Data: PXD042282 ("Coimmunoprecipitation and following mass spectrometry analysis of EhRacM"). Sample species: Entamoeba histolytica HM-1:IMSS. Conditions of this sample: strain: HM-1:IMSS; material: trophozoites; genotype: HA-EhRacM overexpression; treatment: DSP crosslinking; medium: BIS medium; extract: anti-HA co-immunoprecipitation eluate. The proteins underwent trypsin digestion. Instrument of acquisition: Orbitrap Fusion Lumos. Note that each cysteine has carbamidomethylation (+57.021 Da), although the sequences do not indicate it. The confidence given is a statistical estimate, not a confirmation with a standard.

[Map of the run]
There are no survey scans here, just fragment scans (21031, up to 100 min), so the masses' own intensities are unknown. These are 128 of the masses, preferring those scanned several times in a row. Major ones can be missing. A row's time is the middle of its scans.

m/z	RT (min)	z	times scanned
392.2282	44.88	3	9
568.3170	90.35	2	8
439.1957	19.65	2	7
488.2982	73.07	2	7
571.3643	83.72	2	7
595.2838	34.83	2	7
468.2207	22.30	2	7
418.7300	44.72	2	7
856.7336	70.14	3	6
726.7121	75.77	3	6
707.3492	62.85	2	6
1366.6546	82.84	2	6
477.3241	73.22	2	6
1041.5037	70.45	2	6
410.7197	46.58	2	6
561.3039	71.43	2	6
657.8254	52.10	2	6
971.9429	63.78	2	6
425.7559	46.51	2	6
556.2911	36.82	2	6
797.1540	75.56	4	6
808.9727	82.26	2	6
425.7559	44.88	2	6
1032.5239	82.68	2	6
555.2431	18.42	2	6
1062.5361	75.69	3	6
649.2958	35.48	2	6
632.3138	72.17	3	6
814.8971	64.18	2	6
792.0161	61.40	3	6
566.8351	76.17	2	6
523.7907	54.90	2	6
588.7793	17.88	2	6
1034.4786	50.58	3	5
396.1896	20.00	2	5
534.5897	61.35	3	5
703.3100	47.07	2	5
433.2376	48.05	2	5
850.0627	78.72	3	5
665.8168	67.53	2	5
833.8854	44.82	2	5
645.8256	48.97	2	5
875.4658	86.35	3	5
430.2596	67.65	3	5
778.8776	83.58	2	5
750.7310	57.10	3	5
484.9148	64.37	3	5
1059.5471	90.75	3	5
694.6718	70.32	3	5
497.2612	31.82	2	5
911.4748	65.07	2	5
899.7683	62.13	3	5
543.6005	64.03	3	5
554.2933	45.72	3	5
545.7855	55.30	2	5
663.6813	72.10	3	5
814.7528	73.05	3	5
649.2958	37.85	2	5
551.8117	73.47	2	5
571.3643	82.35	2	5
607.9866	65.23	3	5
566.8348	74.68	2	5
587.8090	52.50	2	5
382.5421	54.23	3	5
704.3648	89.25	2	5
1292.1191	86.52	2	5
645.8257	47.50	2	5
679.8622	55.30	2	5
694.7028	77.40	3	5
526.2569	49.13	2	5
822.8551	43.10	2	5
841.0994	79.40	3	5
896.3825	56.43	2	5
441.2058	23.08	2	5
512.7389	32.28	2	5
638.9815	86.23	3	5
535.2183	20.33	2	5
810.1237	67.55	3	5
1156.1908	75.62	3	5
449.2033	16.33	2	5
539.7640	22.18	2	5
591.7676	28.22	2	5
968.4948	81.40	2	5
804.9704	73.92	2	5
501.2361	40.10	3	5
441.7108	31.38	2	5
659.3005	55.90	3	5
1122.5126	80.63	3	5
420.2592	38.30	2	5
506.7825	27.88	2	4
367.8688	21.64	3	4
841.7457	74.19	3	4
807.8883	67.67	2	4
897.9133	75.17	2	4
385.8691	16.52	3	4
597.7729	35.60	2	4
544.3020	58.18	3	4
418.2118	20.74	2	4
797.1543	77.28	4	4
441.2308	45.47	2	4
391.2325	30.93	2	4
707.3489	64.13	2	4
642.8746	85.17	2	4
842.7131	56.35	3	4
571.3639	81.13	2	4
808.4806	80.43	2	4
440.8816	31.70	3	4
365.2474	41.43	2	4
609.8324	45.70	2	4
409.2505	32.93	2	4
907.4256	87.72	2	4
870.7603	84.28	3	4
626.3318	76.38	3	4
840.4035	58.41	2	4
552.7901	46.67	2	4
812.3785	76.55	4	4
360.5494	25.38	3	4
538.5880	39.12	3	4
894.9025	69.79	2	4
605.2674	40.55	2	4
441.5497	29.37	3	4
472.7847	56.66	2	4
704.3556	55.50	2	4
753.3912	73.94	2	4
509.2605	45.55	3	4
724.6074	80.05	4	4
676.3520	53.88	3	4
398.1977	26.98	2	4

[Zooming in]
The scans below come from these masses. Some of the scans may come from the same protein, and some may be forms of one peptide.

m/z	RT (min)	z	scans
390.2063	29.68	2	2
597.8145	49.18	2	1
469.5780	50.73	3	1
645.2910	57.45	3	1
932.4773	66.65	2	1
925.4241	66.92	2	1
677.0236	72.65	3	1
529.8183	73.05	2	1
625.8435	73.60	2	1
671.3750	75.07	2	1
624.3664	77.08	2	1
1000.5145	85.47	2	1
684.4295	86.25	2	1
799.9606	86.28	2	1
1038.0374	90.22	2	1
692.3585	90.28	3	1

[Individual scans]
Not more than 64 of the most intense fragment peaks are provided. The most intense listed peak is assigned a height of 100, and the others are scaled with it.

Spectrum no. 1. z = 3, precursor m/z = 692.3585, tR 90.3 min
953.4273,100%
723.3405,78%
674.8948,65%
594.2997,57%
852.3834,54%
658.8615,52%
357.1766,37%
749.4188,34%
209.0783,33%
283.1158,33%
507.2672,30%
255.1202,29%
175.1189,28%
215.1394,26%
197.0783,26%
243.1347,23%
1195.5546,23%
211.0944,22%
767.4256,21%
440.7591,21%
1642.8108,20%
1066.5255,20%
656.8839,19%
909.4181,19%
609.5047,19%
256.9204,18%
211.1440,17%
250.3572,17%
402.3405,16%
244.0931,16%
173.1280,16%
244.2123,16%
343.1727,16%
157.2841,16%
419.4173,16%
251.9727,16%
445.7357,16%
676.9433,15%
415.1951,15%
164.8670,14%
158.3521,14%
Ions assigned: 175.1189 (y1 +R), 507.2672 (y4 +FNA), 594.2997 (y5 +S), 723.3405 (y6 +E), 852.3834 (y7 +E), 953.4273 (y8 +T), 1066.5255 (y9 +I), 1195.5546 (y10 +E), 244.0931 (b2 +QD), 357.1766 (b3 +L), 767.4256 (b7), 343.1727 (y3-NH3), 749.4188 (b7-H2O), 211.1440 (int PI), 215.1394 (int IT), 243.1347 (int LE)
Putative IDs:
1) QDLISPILEITEESFNAR	secure
From: Sec7 domain protein (EHI_024590, C4M0K1)

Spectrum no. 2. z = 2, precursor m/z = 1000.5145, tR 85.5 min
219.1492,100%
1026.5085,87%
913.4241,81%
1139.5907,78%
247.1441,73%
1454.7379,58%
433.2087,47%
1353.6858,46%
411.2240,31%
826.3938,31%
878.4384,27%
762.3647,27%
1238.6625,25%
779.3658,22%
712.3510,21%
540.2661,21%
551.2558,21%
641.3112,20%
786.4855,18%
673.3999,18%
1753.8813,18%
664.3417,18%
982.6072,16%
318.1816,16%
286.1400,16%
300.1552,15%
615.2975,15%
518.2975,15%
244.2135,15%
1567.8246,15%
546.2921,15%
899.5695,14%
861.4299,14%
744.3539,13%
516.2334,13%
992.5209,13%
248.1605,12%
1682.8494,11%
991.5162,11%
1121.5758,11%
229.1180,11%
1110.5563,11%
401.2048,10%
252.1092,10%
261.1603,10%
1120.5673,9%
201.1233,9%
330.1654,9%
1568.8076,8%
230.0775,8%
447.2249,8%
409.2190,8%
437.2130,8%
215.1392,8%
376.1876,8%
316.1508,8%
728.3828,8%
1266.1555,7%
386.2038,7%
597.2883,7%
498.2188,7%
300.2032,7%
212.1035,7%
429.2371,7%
Ions assigned: 248.1605 (y2 +TK), 411.2240 (y3 +Y), 540.2661 (y4 +E), 641.3112 (y5 +T), 712.3510 (y6 +A), 826.3938 (y7 +N), 913.4241 (y8 +S), 1026.5085 (y9 +L), 1139.5907 (y10 +I), 1238.6625 (y11 +V), 1353.6858 (y12 +D), 1454.7379 (y13 +T), 1567.8246 (y14 +L), 1682.8494 (y15 +D), 1753.8813 (y16 +A), 247.1441 (b2 +FV), 318.1816 (b3 +A), 433.2087 (b4 +D), 546.2921 (b5 +L), 762.3647 (b7 +TD), 861.4299 (b8 +V), 1121.5758 (y10-H2O), 744.3539 (b7-H2O), 219.1492 (a2), 518.2975 (a5), 991.5162 (precursor-H2O^2), 201.1233 (int LS), 215.1392 (int LT), 229.1180 (int DL), 286.1400 (int VAD), 300.1552 (int ADL), 316.1508 (int TDV), 330.1654 (int DLT), 386.2038 (int LSNA), 401.2048 (int ADLT), 429.2371 (int LTDV)
Putative IDs:
1) FVADLTDVILSNATEYTK	secure
From: Sec7 domain protein (EHI_024590, C4M0K1)

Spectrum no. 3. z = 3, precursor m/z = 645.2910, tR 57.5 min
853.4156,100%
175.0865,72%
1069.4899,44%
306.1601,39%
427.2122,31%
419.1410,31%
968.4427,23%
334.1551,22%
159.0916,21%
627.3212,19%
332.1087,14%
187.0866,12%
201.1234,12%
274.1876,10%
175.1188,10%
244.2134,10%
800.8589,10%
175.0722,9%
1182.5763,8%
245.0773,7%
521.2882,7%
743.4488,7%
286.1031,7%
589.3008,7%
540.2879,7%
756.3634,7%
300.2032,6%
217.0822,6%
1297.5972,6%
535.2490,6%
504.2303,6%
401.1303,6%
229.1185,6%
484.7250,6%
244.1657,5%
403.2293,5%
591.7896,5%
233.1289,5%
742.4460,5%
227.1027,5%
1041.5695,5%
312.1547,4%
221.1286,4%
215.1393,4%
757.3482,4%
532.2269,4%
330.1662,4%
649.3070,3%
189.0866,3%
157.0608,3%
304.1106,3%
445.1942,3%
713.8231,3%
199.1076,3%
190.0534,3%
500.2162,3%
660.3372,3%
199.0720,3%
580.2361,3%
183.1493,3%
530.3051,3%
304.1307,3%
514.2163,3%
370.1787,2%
Ions assigned: 175.1188 (y1 +R), 274.1876 (y2 +V), 403.2293 (y3 +E), 540.2879 (y4 +H), 627.3212 (y5 +S), 756.3634 (y6 +E), 853.4156 (y7 +P), 427.2122 (y7^2), 968.4427 (y8 +D), 484.7250 (y8^2), 1069.4899 (y9 +T), 535.2490 (y9^2), 1182.5763 (y10 +I), 591.7896 (y10^2), 1297.5972 (y11 +D), 649.3070 (y11^2), 713.8231 (y12^2 +E), 757.3482 (y13^2 +S), 800.8589 (y14^2 +S), 334.1551 (b2 +FW), 306.1601 (a2), 157.0608 (int SS-H2O), 175.0722 (int SS), 189.0866 (int SE-CO), 199.0720 (int SE-H2O), 199.1076 (int PE-CO), 201.1234 (int DI-CO), 215.1393 (int IT), 217.0822 (int SE), 227.1027 (int PE), 229.1185 (int DI), 245.0773 (int ED), 312.1547 (int DIT-H2O), 330.1662 (int DIT), 332.1087 (int SED), 419.1410 (int SSED), 445.1942 (int SEDI), 580.2361 (int PESHE), 159.0916 (immonium W)
Putative IDs:
1) FWSSEDITDPESHEVR	secure
From: Beta-hexosaminidase subunit beta (HEXB, Q86M34)

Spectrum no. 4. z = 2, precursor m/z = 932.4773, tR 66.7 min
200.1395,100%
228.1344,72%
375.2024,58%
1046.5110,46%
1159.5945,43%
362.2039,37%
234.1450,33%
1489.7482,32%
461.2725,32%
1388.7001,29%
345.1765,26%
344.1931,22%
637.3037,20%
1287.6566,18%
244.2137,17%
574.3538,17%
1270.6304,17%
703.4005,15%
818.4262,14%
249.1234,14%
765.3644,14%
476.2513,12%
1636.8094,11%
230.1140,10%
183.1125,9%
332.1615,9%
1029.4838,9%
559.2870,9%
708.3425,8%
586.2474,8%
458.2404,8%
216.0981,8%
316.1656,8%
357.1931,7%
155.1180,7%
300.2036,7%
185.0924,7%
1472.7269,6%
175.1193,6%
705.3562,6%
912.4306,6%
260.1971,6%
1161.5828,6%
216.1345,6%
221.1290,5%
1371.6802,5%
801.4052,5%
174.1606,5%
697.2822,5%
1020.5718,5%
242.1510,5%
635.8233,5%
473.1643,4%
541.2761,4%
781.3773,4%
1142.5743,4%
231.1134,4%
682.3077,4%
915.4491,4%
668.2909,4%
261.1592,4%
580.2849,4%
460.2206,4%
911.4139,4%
Ions assigned: 234.1450 (y2 +SK), 362.2039 (y3 +Q), 461.2725 (y4 +V), 574.3538 (y5 +L), 703.4005 (y6 +E), 1159.5945 (y10), 1287.6566 (y11 +Q), 1388.7001 (y12 +T), 1489.7482 (y13 +T), 1636.8094 (y14 +F), 228.1344 (b2 +NL), 375.2024 (b3 +F), 476.2513 (b4 +T), 705.3562 (b6 +TQ), 216.1345 (y2-H2O), 344.1931 (y3-H2O), 345.1765 (y3-NH3), 1142.5743 (y10-NH3), 1270.6304 (y11-NH3), 635.8233 (y11-NH3^2), 1371.6802 (y12-NH3), 1472.7269 (y13-NH3), 357.1931 (b3-H2O), 458.2404 (b4-H2O), 559.2870 (b5-H2O), 801.4052 (b7-NH3), 915.4491 (b8-NH3), 200.1395 (a2), 216.0981 (int QS), 221.1290 (int FT-CO), 230.1140 (int TQ), 231.1134 (int FT-H2O), 242.1510 (int QL), 249.1234 (int FT), 261.1592 (int LF), 473.1643 (int NNDE)
Putative IDs:
1) NLFTTQLNNDELVQSK	secure
From: MIF4G domain-containing protein (EHI_006550, C4M0E0)

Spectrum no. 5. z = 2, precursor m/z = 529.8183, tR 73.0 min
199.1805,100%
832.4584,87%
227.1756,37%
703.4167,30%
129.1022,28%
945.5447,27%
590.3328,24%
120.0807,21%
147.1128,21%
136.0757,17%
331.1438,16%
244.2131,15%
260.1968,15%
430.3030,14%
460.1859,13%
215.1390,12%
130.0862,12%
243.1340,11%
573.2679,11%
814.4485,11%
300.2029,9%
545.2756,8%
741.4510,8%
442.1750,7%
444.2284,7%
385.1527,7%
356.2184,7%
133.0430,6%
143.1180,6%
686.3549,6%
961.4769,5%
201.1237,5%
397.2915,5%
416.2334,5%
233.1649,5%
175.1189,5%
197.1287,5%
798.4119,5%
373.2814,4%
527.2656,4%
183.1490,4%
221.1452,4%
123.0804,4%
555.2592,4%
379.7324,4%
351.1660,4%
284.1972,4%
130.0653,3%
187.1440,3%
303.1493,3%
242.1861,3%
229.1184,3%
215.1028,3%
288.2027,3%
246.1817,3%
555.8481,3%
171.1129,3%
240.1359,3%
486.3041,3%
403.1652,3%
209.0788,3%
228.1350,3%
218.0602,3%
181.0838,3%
Ions assigned: 147.1128 (y1 +K), 260.1968 (y2 +L), 373.2814 (y3 +I), 430.3030 (y4 +G), 590.3328 (y5 +C), 703.4167 (y6 +L), 832.4584 (y7 +E), 945.5447 (y8 +L), 227.1756 (b2 +LL), 356.2184 (b3 +E), 686.3549 (b6 +LCG), 129.1022 (y1-H2O), 130.0862 (y1-NH3), 242.1861 (y2-H2O), 814.4485 (y7-H2O), 199.1805 (a2), 143.1180 (int GI-CO), 171.1129 (int GI), 215.1390 (int LE-CO), 218.0602 (int CG), 243.1340 (int LE), 284.1972 (int GIL), 331.1438 (int LCG), 385.1527 (int ELC-H2O), 403.1652 (int ELC), 444.2284 (int LCGI), 460.1859 (int ELCG), 133.0430 (immonium C(cam))
Putative IDs:
1) LLELCGILK	secure
From: Sec7 domain protein (EHI_024590, C4M0K1)

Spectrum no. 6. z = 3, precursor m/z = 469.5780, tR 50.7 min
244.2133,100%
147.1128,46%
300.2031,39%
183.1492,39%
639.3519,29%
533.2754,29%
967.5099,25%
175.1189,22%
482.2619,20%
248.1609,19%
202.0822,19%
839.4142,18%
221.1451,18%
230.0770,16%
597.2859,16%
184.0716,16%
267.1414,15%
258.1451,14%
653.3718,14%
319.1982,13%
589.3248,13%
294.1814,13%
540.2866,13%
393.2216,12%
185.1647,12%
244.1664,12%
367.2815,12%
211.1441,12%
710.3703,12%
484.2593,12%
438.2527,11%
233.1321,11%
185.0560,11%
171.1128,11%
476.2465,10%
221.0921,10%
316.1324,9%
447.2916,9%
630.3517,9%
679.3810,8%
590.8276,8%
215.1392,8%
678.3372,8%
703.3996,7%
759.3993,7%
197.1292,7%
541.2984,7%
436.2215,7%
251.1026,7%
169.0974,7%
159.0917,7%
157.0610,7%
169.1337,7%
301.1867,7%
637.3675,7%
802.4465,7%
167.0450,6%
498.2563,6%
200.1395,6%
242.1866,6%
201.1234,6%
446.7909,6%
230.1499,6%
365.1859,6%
Ions assigned: 147.1128 (y1 +K), 248.1609 (y2 +T), 319.1982 (y3 +A), 482.2619 (y4 +Y), 597.2859 (y5 +D), 710.3703 (y6 +L), 839.4142 (y7 +E), 967.5099 (y8 +K), 484.2593 (y8^2), 589.3248 (y10^2 +PI), 393.2216 (y10^3), 230.0770 (b2 +ND), 230.1499 (y2-H2O), 301.1867 (y3-H2O), 202.0822 (a2)
Putative IDs:
1) NDPIKELDYATK	secure
From: Beta-hexosaminidase subunit beta (HEXB, Q86M34)

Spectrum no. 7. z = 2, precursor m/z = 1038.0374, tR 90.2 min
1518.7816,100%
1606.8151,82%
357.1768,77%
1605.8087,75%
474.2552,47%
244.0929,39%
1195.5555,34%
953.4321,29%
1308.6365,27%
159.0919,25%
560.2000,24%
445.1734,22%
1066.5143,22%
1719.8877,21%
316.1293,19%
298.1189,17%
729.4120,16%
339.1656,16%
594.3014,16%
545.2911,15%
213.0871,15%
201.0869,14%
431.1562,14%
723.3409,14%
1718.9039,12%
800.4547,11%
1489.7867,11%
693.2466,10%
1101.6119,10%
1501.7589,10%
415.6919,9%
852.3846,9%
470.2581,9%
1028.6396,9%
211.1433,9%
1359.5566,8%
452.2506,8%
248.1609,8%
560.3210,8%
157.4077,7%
Same neutral mass as scan 1, at another charge and at about the same time. Shared peaks include that scan's b2, b3, y5, y6, y7, y8, y9 and y10.
Ions assigned: 594.3014 (y5), 723.3409 (y6 +E), 852.3846 (y7 +E), 953.4321 (y8 +T), 1066.5143 (y9 +I), 1195.5555 (y10 +E), 1308.6365 (y11 +L), 1518.7816 (y13 +PI), 1605.8087 (y14 +S), 1718.9039 (y15 +I), 244.0929 (b2 +QD), 357.1768 (b3 +L), 470.2581 (b4 +I), 1501.7589 (y13-NH3), 339.1656 (b3-H2O), 452.2506 (b4-H2O), 211.1433 (int PI), 1606.8151 (y14 isotope)
Putative IDs:
1) QDLISPILEITEESFNAR	secure
From: Sec7 domain protein (EHI_024590, C4M0K1)

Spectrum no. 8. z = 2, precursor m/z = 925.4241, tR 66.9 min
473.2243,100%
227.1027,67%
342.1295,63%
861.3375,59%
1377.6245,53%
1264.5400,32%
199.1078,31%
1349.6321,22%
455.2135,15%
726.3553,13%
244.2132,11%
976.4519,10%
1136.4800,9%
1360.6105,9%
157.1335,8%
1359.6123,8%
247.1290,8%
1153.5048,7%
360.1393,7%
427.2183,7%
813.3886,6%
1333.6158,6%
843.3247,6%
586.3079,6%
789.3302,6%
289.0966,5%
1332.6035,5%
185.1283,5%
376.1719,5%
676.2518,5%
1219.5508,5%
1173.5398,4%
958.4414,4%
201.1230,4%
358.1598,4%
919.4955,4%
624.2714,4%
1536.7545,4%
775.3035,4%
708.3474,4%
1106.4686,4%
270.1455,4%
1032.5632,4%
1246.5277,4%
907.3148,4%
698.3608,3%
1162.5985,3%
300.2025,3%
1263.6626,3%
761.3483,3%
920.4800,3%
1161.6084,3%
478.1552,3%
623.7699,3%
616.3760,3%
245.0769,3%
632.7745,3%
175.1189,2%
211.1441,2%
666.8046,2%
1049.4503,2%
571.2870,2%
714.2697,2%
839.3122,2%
Ions assigned: 247.1290 (y2 +DI), 376.1719 (y3 +E), 473.2243 (y4 +P), 586.3079 (y5 +L), 726.3553 (b7), 813.3886 (b8 +S), 976.4519 (b9 +Y), 1136.4800 (b10 +C), 1264.5400 (b11 +Q), 632.7745 (b11^2), 1377.6245 (b12 +L), 358.1598 (y3-H2O), 455.2135 (y4-H2O), 571.2870 (b6-H2O), 708.3474 (b7-H2O), 958.4414 (b9-H2O), 1246.5277 (b11-H2O), 623.7699 (b11-H2O^2), 1359.6123 (b12-H2O), 1360.6105 (b12-NH3), 698.3608 (a7), 1349.6321 (a12), 199.1078 (int PE-CO), 211.1441 (int PL), 227.1027 (int PE), 245.0769 (int ED), 289.0966 (int CQ), 342.1295 (int PED), 624.2714 (b11-H2O^2 isotope)
Putative IDs:
1) GTGPLYHSYCQLPEDI	secure
From: Beta-hexosaminidase subunit beta (HEXB, Q86M34)

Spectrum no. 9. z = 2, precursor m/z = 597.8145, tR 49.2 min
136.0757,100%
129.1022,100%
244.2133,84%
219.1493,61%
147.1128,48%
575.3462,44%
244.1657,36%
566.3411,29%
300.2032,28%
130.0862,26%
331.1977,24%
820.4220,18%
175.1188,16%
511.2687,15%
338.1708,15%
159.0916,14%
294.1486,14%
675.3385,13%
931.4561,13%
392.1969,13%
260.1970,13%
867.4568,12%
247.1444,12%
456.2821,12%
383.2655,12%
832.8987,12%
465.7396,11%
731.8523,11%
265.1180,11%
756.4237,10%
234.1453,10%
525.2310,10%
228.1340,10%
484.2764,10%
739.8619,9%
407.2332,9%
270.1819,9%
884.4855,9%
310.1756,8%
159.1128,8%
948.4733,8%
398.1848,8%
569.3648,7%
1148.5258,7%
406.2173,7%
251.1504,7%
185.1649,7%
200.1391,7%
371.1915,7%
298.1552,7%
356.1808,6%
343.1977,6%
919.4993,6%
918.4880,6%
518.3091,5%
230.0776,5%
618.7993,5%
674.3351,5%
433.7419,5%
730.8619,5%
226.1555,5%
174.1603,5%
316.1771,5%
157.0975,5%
Ions assigned: 147.1128 (y1 +K), 294.1486 (y2 +M(ox)), 407.2332 (y3 +L), 820.4220 (y7), 948.4733 (y8 +Q), 247.1444 (b2 +FV), 129.1022 (y1-H2O), 130.0862 (y1-NH3), 756.4237 (y7-CH4SO), 884.4855 (y8-CH4SO), 931.4561 (y8-NH3), 465.7396 (y8-H2O^2), 219.1493 (a2)
Putative IDs:
1) FVQGENILM(ox)K	secure
From: MIF4G domain-containing protein (EHI_006550, C4M0E0)

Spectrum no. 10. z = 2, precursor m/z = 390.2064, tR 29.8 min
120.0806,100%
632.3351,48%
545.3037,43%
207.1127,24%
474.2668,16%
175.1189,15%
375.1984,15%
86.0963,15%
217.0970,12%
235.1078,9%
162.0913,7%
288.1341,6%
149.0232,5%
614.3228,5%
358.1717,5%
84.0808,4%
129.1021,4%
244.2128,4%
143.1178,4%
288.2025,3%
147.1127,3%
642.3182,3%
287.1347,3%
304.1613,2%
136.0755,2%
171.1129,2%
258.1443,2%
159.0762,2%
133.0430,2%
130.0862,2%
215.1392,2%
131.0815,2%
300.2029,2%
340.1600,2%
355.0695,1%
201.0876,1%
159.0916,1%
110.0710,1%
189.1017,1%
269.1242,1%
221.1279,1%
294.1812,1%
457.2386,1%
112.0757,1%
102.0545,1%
Ions assigned: 175.1189 (y1 +R), 304.1613 (y2 +E), 375.1984 (y3 +A), 474.2668 (y4 +V), 545.3037 (y5 +A), 632.3351 (y6 +S), 235.1078 (b2 +FS), 287.1347 (y2-NH3), 358.1717 (y3-NH3), 457.2386 (y4-NH3), 614.3228 (y6-H2O), 217.0970 (b2-H2O), 288.1341 (b3-H2O), 207.1127 (a2), 131.0815 (int SA-CO), 143.1178 (int AV-CO), 159.0762 (int SA), 171.1129 (int AV), 201.0876 (int AE), 258.1443 (int SAV), 102.0545 (immonium E), 120.0806 (immonium F)
Putative IDs:
1) FSAVAER	secure
From: Beta-hexosaminidase subunit beta (HEXB, Q86M34)

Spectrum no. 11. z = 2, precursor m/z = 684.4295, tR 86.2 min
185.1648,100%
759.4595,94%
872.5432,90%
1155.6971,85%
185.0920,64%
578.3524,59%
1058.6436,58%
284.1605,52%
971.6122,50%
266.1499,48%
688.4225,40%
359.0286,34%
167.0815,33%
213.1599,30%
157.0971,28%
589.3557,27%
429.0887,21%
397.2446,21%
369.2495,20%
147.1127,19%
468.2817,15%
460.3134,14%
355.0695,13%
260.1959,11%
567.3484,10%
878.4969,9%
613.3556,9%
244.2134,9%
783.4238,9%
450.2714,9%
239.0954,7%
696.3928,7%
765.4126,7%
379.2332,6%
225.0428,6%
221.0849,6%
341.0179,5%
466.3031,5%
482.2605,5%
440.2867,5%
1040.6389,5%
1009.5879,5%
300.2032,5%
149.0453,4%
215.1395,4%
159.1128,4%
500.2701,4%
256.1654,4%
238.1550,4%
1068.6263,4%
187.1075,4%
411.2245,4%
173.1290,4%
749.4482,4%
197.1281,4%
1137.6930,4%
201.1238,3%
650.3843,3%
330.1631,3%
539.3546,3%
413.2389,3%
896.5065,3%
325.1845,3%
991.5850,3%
Ions assigned: 147.1127 (y1 +K), 260.1959 (y2 +L), 460.3134 (y4 +SL), 589.3557 (y5 +E), 688.4225 (y6 +V), 759.4595 (y7 +A), 872.5432 (y8 +L), 971.6122 (y9 +V), 1058.6436 (y10 +S), 1155.6971 (y11 +P), 578.3524 (y11^2), 213.1599 (b2 +IV), 397.2446 (b4 +PS), 1040.6389 (y10-H2O), 1137.6930 (y11-H2O), 379.2332 (b4-H2O), 185.1648 (a2), 369.2495 (a4), 157.0971 (int PS-CO), 159.1128 (int SV-CO), 167.0815 (int PS-H2O), 173.1290 (int SL-CO), 185.0920 (int PS), 187.1075 (int SV), 197.1281 (int VP), 201.1238 (int SL), 266.1499 (int VPS-H2O), 284.1605 (int VPS), 330.1631 (int ESL), 413.2389 (int LAVE), 468.2817 (int PSVLA), 567.3484 (int PSVLAV)
Putative IDs:
1) IVPSVLAVESLLK	secure
From: MIF4G domain-containing protein (EHI_006550, C4M0E0)

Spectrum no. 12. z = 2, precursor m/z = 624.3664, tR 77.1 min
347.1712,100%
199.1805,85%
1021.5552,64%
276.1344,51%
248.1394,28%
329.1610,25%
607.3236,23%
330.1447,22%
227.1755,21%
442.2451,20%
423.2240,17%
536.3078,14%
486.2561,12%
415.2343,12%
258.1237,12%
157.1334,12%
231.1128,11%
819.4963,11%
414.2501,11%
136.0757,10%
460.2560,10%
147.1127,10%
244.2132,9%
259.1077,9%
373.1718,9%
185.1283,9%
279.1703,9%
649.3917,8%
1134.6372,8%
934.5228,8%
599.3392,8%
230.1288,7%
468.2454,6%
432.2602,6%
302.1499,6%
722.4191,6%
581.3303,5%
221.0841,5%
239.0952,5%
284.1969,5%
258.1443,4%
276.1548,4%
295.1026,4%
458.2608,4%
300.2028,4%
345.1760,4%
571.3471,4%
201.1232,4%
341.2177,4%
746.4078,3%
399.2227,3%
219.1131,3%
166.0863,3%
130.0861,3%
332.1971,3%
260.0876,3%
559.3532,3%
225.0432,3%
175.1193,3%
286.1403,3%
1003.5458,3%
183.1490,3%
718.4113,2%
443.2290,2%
Ions assigned: 147.1127 (y1 +K), 276.1548 (y2 +E), 423.2240 (y3 +F), 536.3078 (y4 +L), 649.3917 (y5 +L), 819.4963 (y7 +GL), 934.5228 (y8 +D), 1021.5552 (y9 +S), 1134.6372 (y10 +I), 227.1755 (b2 +II), 486.2561 (b5 +SDG), 599.3392 (b6 +L), 130.0861 (y1-NH3), 258.1443 (y2-H2O), 1003.5458 (y9-H2O), 468.2454 (b5-H2O), 581.3303 (b6-H2O), 199.1805 (a2), 458.2608 (a5), 571.3471 (a6), 260.0876 (int SDG), 284.1969 (int GLL), 286.1403 (int DGL), 373.1718 (int ISDG), 399.2227 (int DGLL)
Putative IDs:
1) IISDGLLLFEK	secure
From: Sec7 domain protein (EHI_024590, C4M0K1)

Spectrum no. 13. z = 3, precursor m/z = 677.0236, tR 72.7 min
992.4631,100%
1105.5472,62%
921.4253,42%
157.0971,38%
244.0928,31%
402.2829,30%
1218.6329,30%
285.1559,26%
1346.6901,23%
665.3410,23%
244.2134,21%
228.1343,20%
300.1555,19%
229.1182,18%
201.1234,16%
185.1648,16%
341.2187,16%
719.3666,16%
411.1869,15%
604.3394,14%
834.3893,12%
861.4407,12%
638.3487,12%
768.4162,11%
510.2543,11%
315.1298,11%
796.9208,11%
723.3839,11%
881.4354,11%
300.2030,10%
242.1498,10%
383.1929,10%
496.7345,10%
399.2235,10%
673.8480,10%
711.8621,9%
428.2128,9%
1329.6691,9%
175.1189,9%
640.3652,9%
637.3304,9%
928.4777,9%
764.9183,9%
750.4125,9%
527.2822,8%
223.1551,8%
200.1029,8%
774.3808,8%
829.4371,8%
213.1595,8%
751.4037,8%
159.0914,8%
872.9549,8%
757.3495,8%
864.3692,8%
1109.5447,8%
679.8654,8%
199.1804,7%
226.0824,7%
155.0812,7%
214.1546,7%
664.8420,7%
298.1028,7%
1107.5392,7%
Ions assigned: 402.2829 (y3 +VRK), 604.3394 (y5 +SD), 719.3666 (y6 +D), 834.3893 (y7 +D), 921.4253 (y8 +S), 992.4631 (y9 +A), 496.7345 (y9^2), 1105.5472 (y10 +I), 1218.6329 (y11 +L), 1346.6901 (y12 +Q), 673.8480 (y12^2), 723.3839 (y13^2 +V), 872.9549 (y16^2 +ADL), 157.0971 (b2 +GV), 285.1559 (b3 +Q), 1329.6691 (y12-NH3), 664.8420 (y12-H2O^2), 665.3410 (y12-NH3^2), 928.4777 (y17-NH3^2), 185.1648 (int LV-CO), 200.1029 (int QA), 201.1234 (int DL-CO), 213.1595 (int LV), 214.1546 (int QL-CO), 228.1343 (int VQ), 229.1182 (int DL), 242.1498 (int QL), 300.1555 (int ADL), 315.1298 (int QAD), 341.2187 (int LVQ), 399.2235 (int ADLV), 428.2128 (int QADL)
Putative IDs:
1) GVQADLVQLIASDDSDVRK	secure
From: Sec7 domain protein (EHI_024590, C4M0K1)

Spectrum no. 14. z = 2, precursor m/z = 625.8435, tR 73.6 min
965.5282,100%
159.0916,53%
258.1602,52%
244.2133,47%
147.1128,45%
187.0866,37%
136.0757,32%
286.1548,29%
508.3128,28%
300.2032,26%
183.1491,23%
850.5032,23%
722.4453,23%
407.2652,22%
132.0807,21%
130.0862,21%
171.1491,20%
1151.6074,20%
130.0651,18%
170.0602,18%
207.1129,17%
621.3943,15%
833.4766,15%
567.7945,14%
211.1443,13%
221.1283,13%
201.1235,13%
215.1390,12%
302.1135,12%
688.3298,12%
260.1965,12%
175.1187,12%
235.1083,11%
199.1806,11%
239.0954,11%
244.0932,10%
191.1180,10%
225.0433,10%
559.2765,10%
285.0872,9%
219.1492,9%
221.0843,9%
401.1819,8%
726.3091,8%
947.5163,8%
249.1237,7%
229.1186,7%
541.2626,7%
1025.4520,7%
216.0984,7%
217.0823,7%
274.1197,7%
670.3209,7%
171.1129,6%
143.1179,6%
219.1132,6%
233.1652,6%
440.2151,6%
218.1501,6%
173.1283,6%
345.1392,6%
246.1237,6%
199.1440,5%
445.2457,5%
Ions assigned: 147.1128 (y1 +K), 260.1965 (y2 +L), 407.2652 (y3 +F), 508.3128 (y4 +T), 621.3943 (y5 +L), 722.4453 (y6 +T), 850.5032 (y7 +Q), 965.5282 (y8 +D), 1151.6074 (y9 +W), 286.1548 (b2 +VW), 401.1819 (b3 +D), 130.0862 (y1-NH3), 833.4766 (y7-NH3), 947.5163 (y8-H2O), 567.7945 (y9-NH3^2), 258.1602 (a2), 215.1390 (int TL), 216.0984 (int DQ-CO), 221.1283 (int TF-CO), 244.0932 (int DQ), 249.1237 (int TF), 274.1197 (int WD-CO), 302.1135 (int WD), 345.1392 (int DQT), 159.0916 (immonium W)
Putative IDs:
1) VWDQTLTFLK	secure
From: Sec7 domain protein (EHI_024590, C4M0K1)

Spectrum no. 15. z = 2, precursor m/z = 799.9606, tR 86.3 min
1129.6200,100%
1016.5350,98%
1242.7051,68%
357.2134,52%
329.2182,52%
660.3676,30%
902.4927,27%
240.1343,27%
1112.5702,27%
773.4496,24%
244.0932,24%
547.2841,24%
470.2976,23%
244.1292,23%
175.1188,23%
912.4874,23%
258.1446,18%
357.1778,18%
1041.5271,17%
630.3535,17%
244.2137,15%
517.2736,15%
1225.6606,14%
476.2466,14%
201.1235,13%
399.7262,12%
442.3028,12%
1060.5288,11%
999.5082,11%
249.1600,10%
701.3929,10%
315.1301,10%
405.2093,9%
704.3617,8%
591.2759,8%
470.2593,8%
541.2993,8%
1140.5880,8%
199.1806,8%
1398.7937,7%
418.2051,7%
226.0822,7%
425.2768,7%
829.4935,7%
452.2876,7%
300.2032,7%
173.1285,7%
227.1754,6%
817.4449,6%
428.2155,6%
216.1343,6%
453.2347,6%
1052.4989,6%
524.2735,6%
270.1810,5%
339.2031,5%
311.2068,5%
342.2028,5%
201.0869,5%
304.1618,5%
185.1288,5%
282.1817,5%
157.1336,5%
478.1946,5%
Ions assigned: 175.1188 (y1 +R), 304.1618 (y2 +E), 405.2093 (y3 +T), 476.2466 (y4 +A), 547.2841 (y5 +A), 660.3676 (y6 +L), 773.4496 (y7 +I), 902.4927 (y8 +E), 1016.5350 (y9 +N), 1129.6200 (y10 +I), 1242.7051 (y11 +I), 1398.7937 (y13 +GV), 201.1235 (b2 +LS), 258.1446 (b3 +G), 357.2134 (b4 +V), 470.2976 (b5 +I), 999.5082 (y9-NH3), 240.1343 (b3-H2O), 339.2031 (b4-H2O), 452.2876 (b5-H2O), 173.1285 (a2), 329.2182 (a4), 442.3028 (a5), 157.1336 (int LA-CO), 185.1288 (int LA), 199.1806 (int II-CO), 226.0822 (int NE-H2O), 227.1754 (int II), 244.0932 (int NE), 244.1292 (int SGV), 270.1810 (int GVI), 357.1778 (int INE), 470.2593 (int IINE)
Putative IDs:
1) LSGVIINEILAATER	secure
From: Exportin-T (EHI_029040, C4M4W8)
Apparently also in the isolation window: LYNEALLQDLLAENPAIVNER (3+), giving 418.2051 (y3), 517.2736 (y4), 591.2759 (b5), 630.3535 (y5), 701.3929 (y6), 704.3617 (b6), 817.4449 (b7), 912.4874 (y8), 1041.5271 (y9), 1060.5288 (b9), 1112.5702 (y10), 1225.6606 (y11)

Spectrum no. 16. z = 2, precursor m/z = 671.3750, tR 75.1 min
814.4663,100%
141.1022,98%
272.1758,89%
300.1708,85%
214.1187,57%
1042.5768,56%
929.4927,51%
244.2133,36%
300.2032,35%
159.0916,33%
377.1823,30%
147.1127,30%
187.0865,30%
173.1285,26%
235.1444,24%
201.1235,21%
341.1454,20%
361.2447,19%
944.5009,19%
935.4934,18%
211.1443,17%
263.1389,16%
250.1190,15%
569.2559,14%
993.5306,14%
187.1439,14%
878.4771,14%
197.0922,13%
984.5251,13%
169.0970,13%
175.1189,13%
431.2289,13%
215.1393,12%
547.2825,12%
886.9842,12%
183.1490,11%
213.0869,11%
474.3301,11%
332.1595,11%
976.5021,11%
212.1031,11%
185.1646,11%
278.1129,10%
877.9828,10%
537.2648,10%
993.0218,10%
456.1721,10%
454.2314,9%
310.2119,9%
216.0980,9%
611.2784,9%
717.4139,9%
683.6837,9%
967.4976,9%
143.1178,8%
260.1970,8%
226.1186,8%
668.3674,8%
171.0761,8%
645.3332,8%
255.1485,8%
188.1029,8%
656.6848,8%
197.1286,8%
Ions assigned: 147.1127 (y1 +K), 260.1970 (y2 +L), 361.2447 (y3 +T), 474.3301 (y4 +I), 717.4139 (y6 +NE), 814.4663 (y7 +P), 929.4927 (y8 +D), 1042.5768 (y9 +I), 300.1708 (b2 +LW), 272.1758 (a2), 341.1454 (int PNE), 454.2314 (int PNEI), 456.1721 (int DPNE), 159.0916 (immonium W)
Putative IDs:
1) LWIDPNEITLK	secure
From: MIF4G domain-containing protein (EHI_006550, C4M0E0)

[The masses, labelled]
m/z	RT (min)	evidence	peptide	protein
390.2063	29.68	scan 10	FSAVAER	HEXB
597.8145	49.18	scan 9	FVQGENILM(ox)K	MIF4G domain-containing protein (C4M0E0)
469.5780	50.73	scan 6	NDPIKELDYATK	HEXB
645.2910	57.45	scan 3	FWSSEDITDPESHEVR	HEXB
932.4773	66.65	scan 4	NLFTTQLNNDELVQSK	MIF4G domain-containing protein (C4M0E0)
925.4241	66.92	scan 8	GTGPLYHSYCQLPEDI	HEXB
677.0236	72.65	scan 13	GVQADLVQLIASDDSDVRK	Sec7 domain protein (C4M0K1)
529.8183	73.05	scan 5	LLELCGILK	Sec7 domain protein (C4M0K1)
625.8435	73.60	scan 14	VWDQTLTFLK	Sec7 domain protein (C4M0K1)
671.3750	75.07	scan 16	LWIDPNEITLK	MIF4G domain-containing protein (C4M0E0)
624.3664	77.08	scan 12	IISDGLLLFEK	Sec7 domain protein (C4M0K1)
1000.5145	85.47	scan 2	FVADLTDVILSNATEYTK	Sec7 domain protein (C4M0K1)
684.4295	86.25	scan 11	IVPSVLAVESLLK	MIF4G domain-containing protein (C4M0E0)
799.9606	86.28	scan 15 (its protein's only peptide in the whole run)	LSGVIINEILAATER	Exportin-T (C4M4W8) (rests on one peptide)
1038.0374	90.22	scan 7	QDLISPILEITEESFNAR	Sec7 domain protein (C4M0K1)
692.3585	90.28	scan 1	QDLISPILEITEESFNAR	Sec7 domain protein (C4M0K1)

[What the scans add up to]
- Scans 1, 2, 5, 7, 12, 13 and 14: 6 peptides of Sec7 domain protein (EHI_024590, C4M0K1). These scans cover residues 26-34, 51-68, 276-293, 441-451, 1177-1186 and 1411-1429 of its 1445 residues.
- Scans 3, 6, 8 and 10: 4 peptides of Beta-hexosaminidase subunit beta (HEXB, Q86M34). These scans cover residues 473-484, 512-534 and 550-565 of its 565 residues.
- Scans 4, 9, 11 and 16: 4 peptides of MIF4G domain-containing protein (EHI_006550, C4M0E0). These scans cover residues 183-198, 211-223, 266-275 and 704-714 of its 729 residues.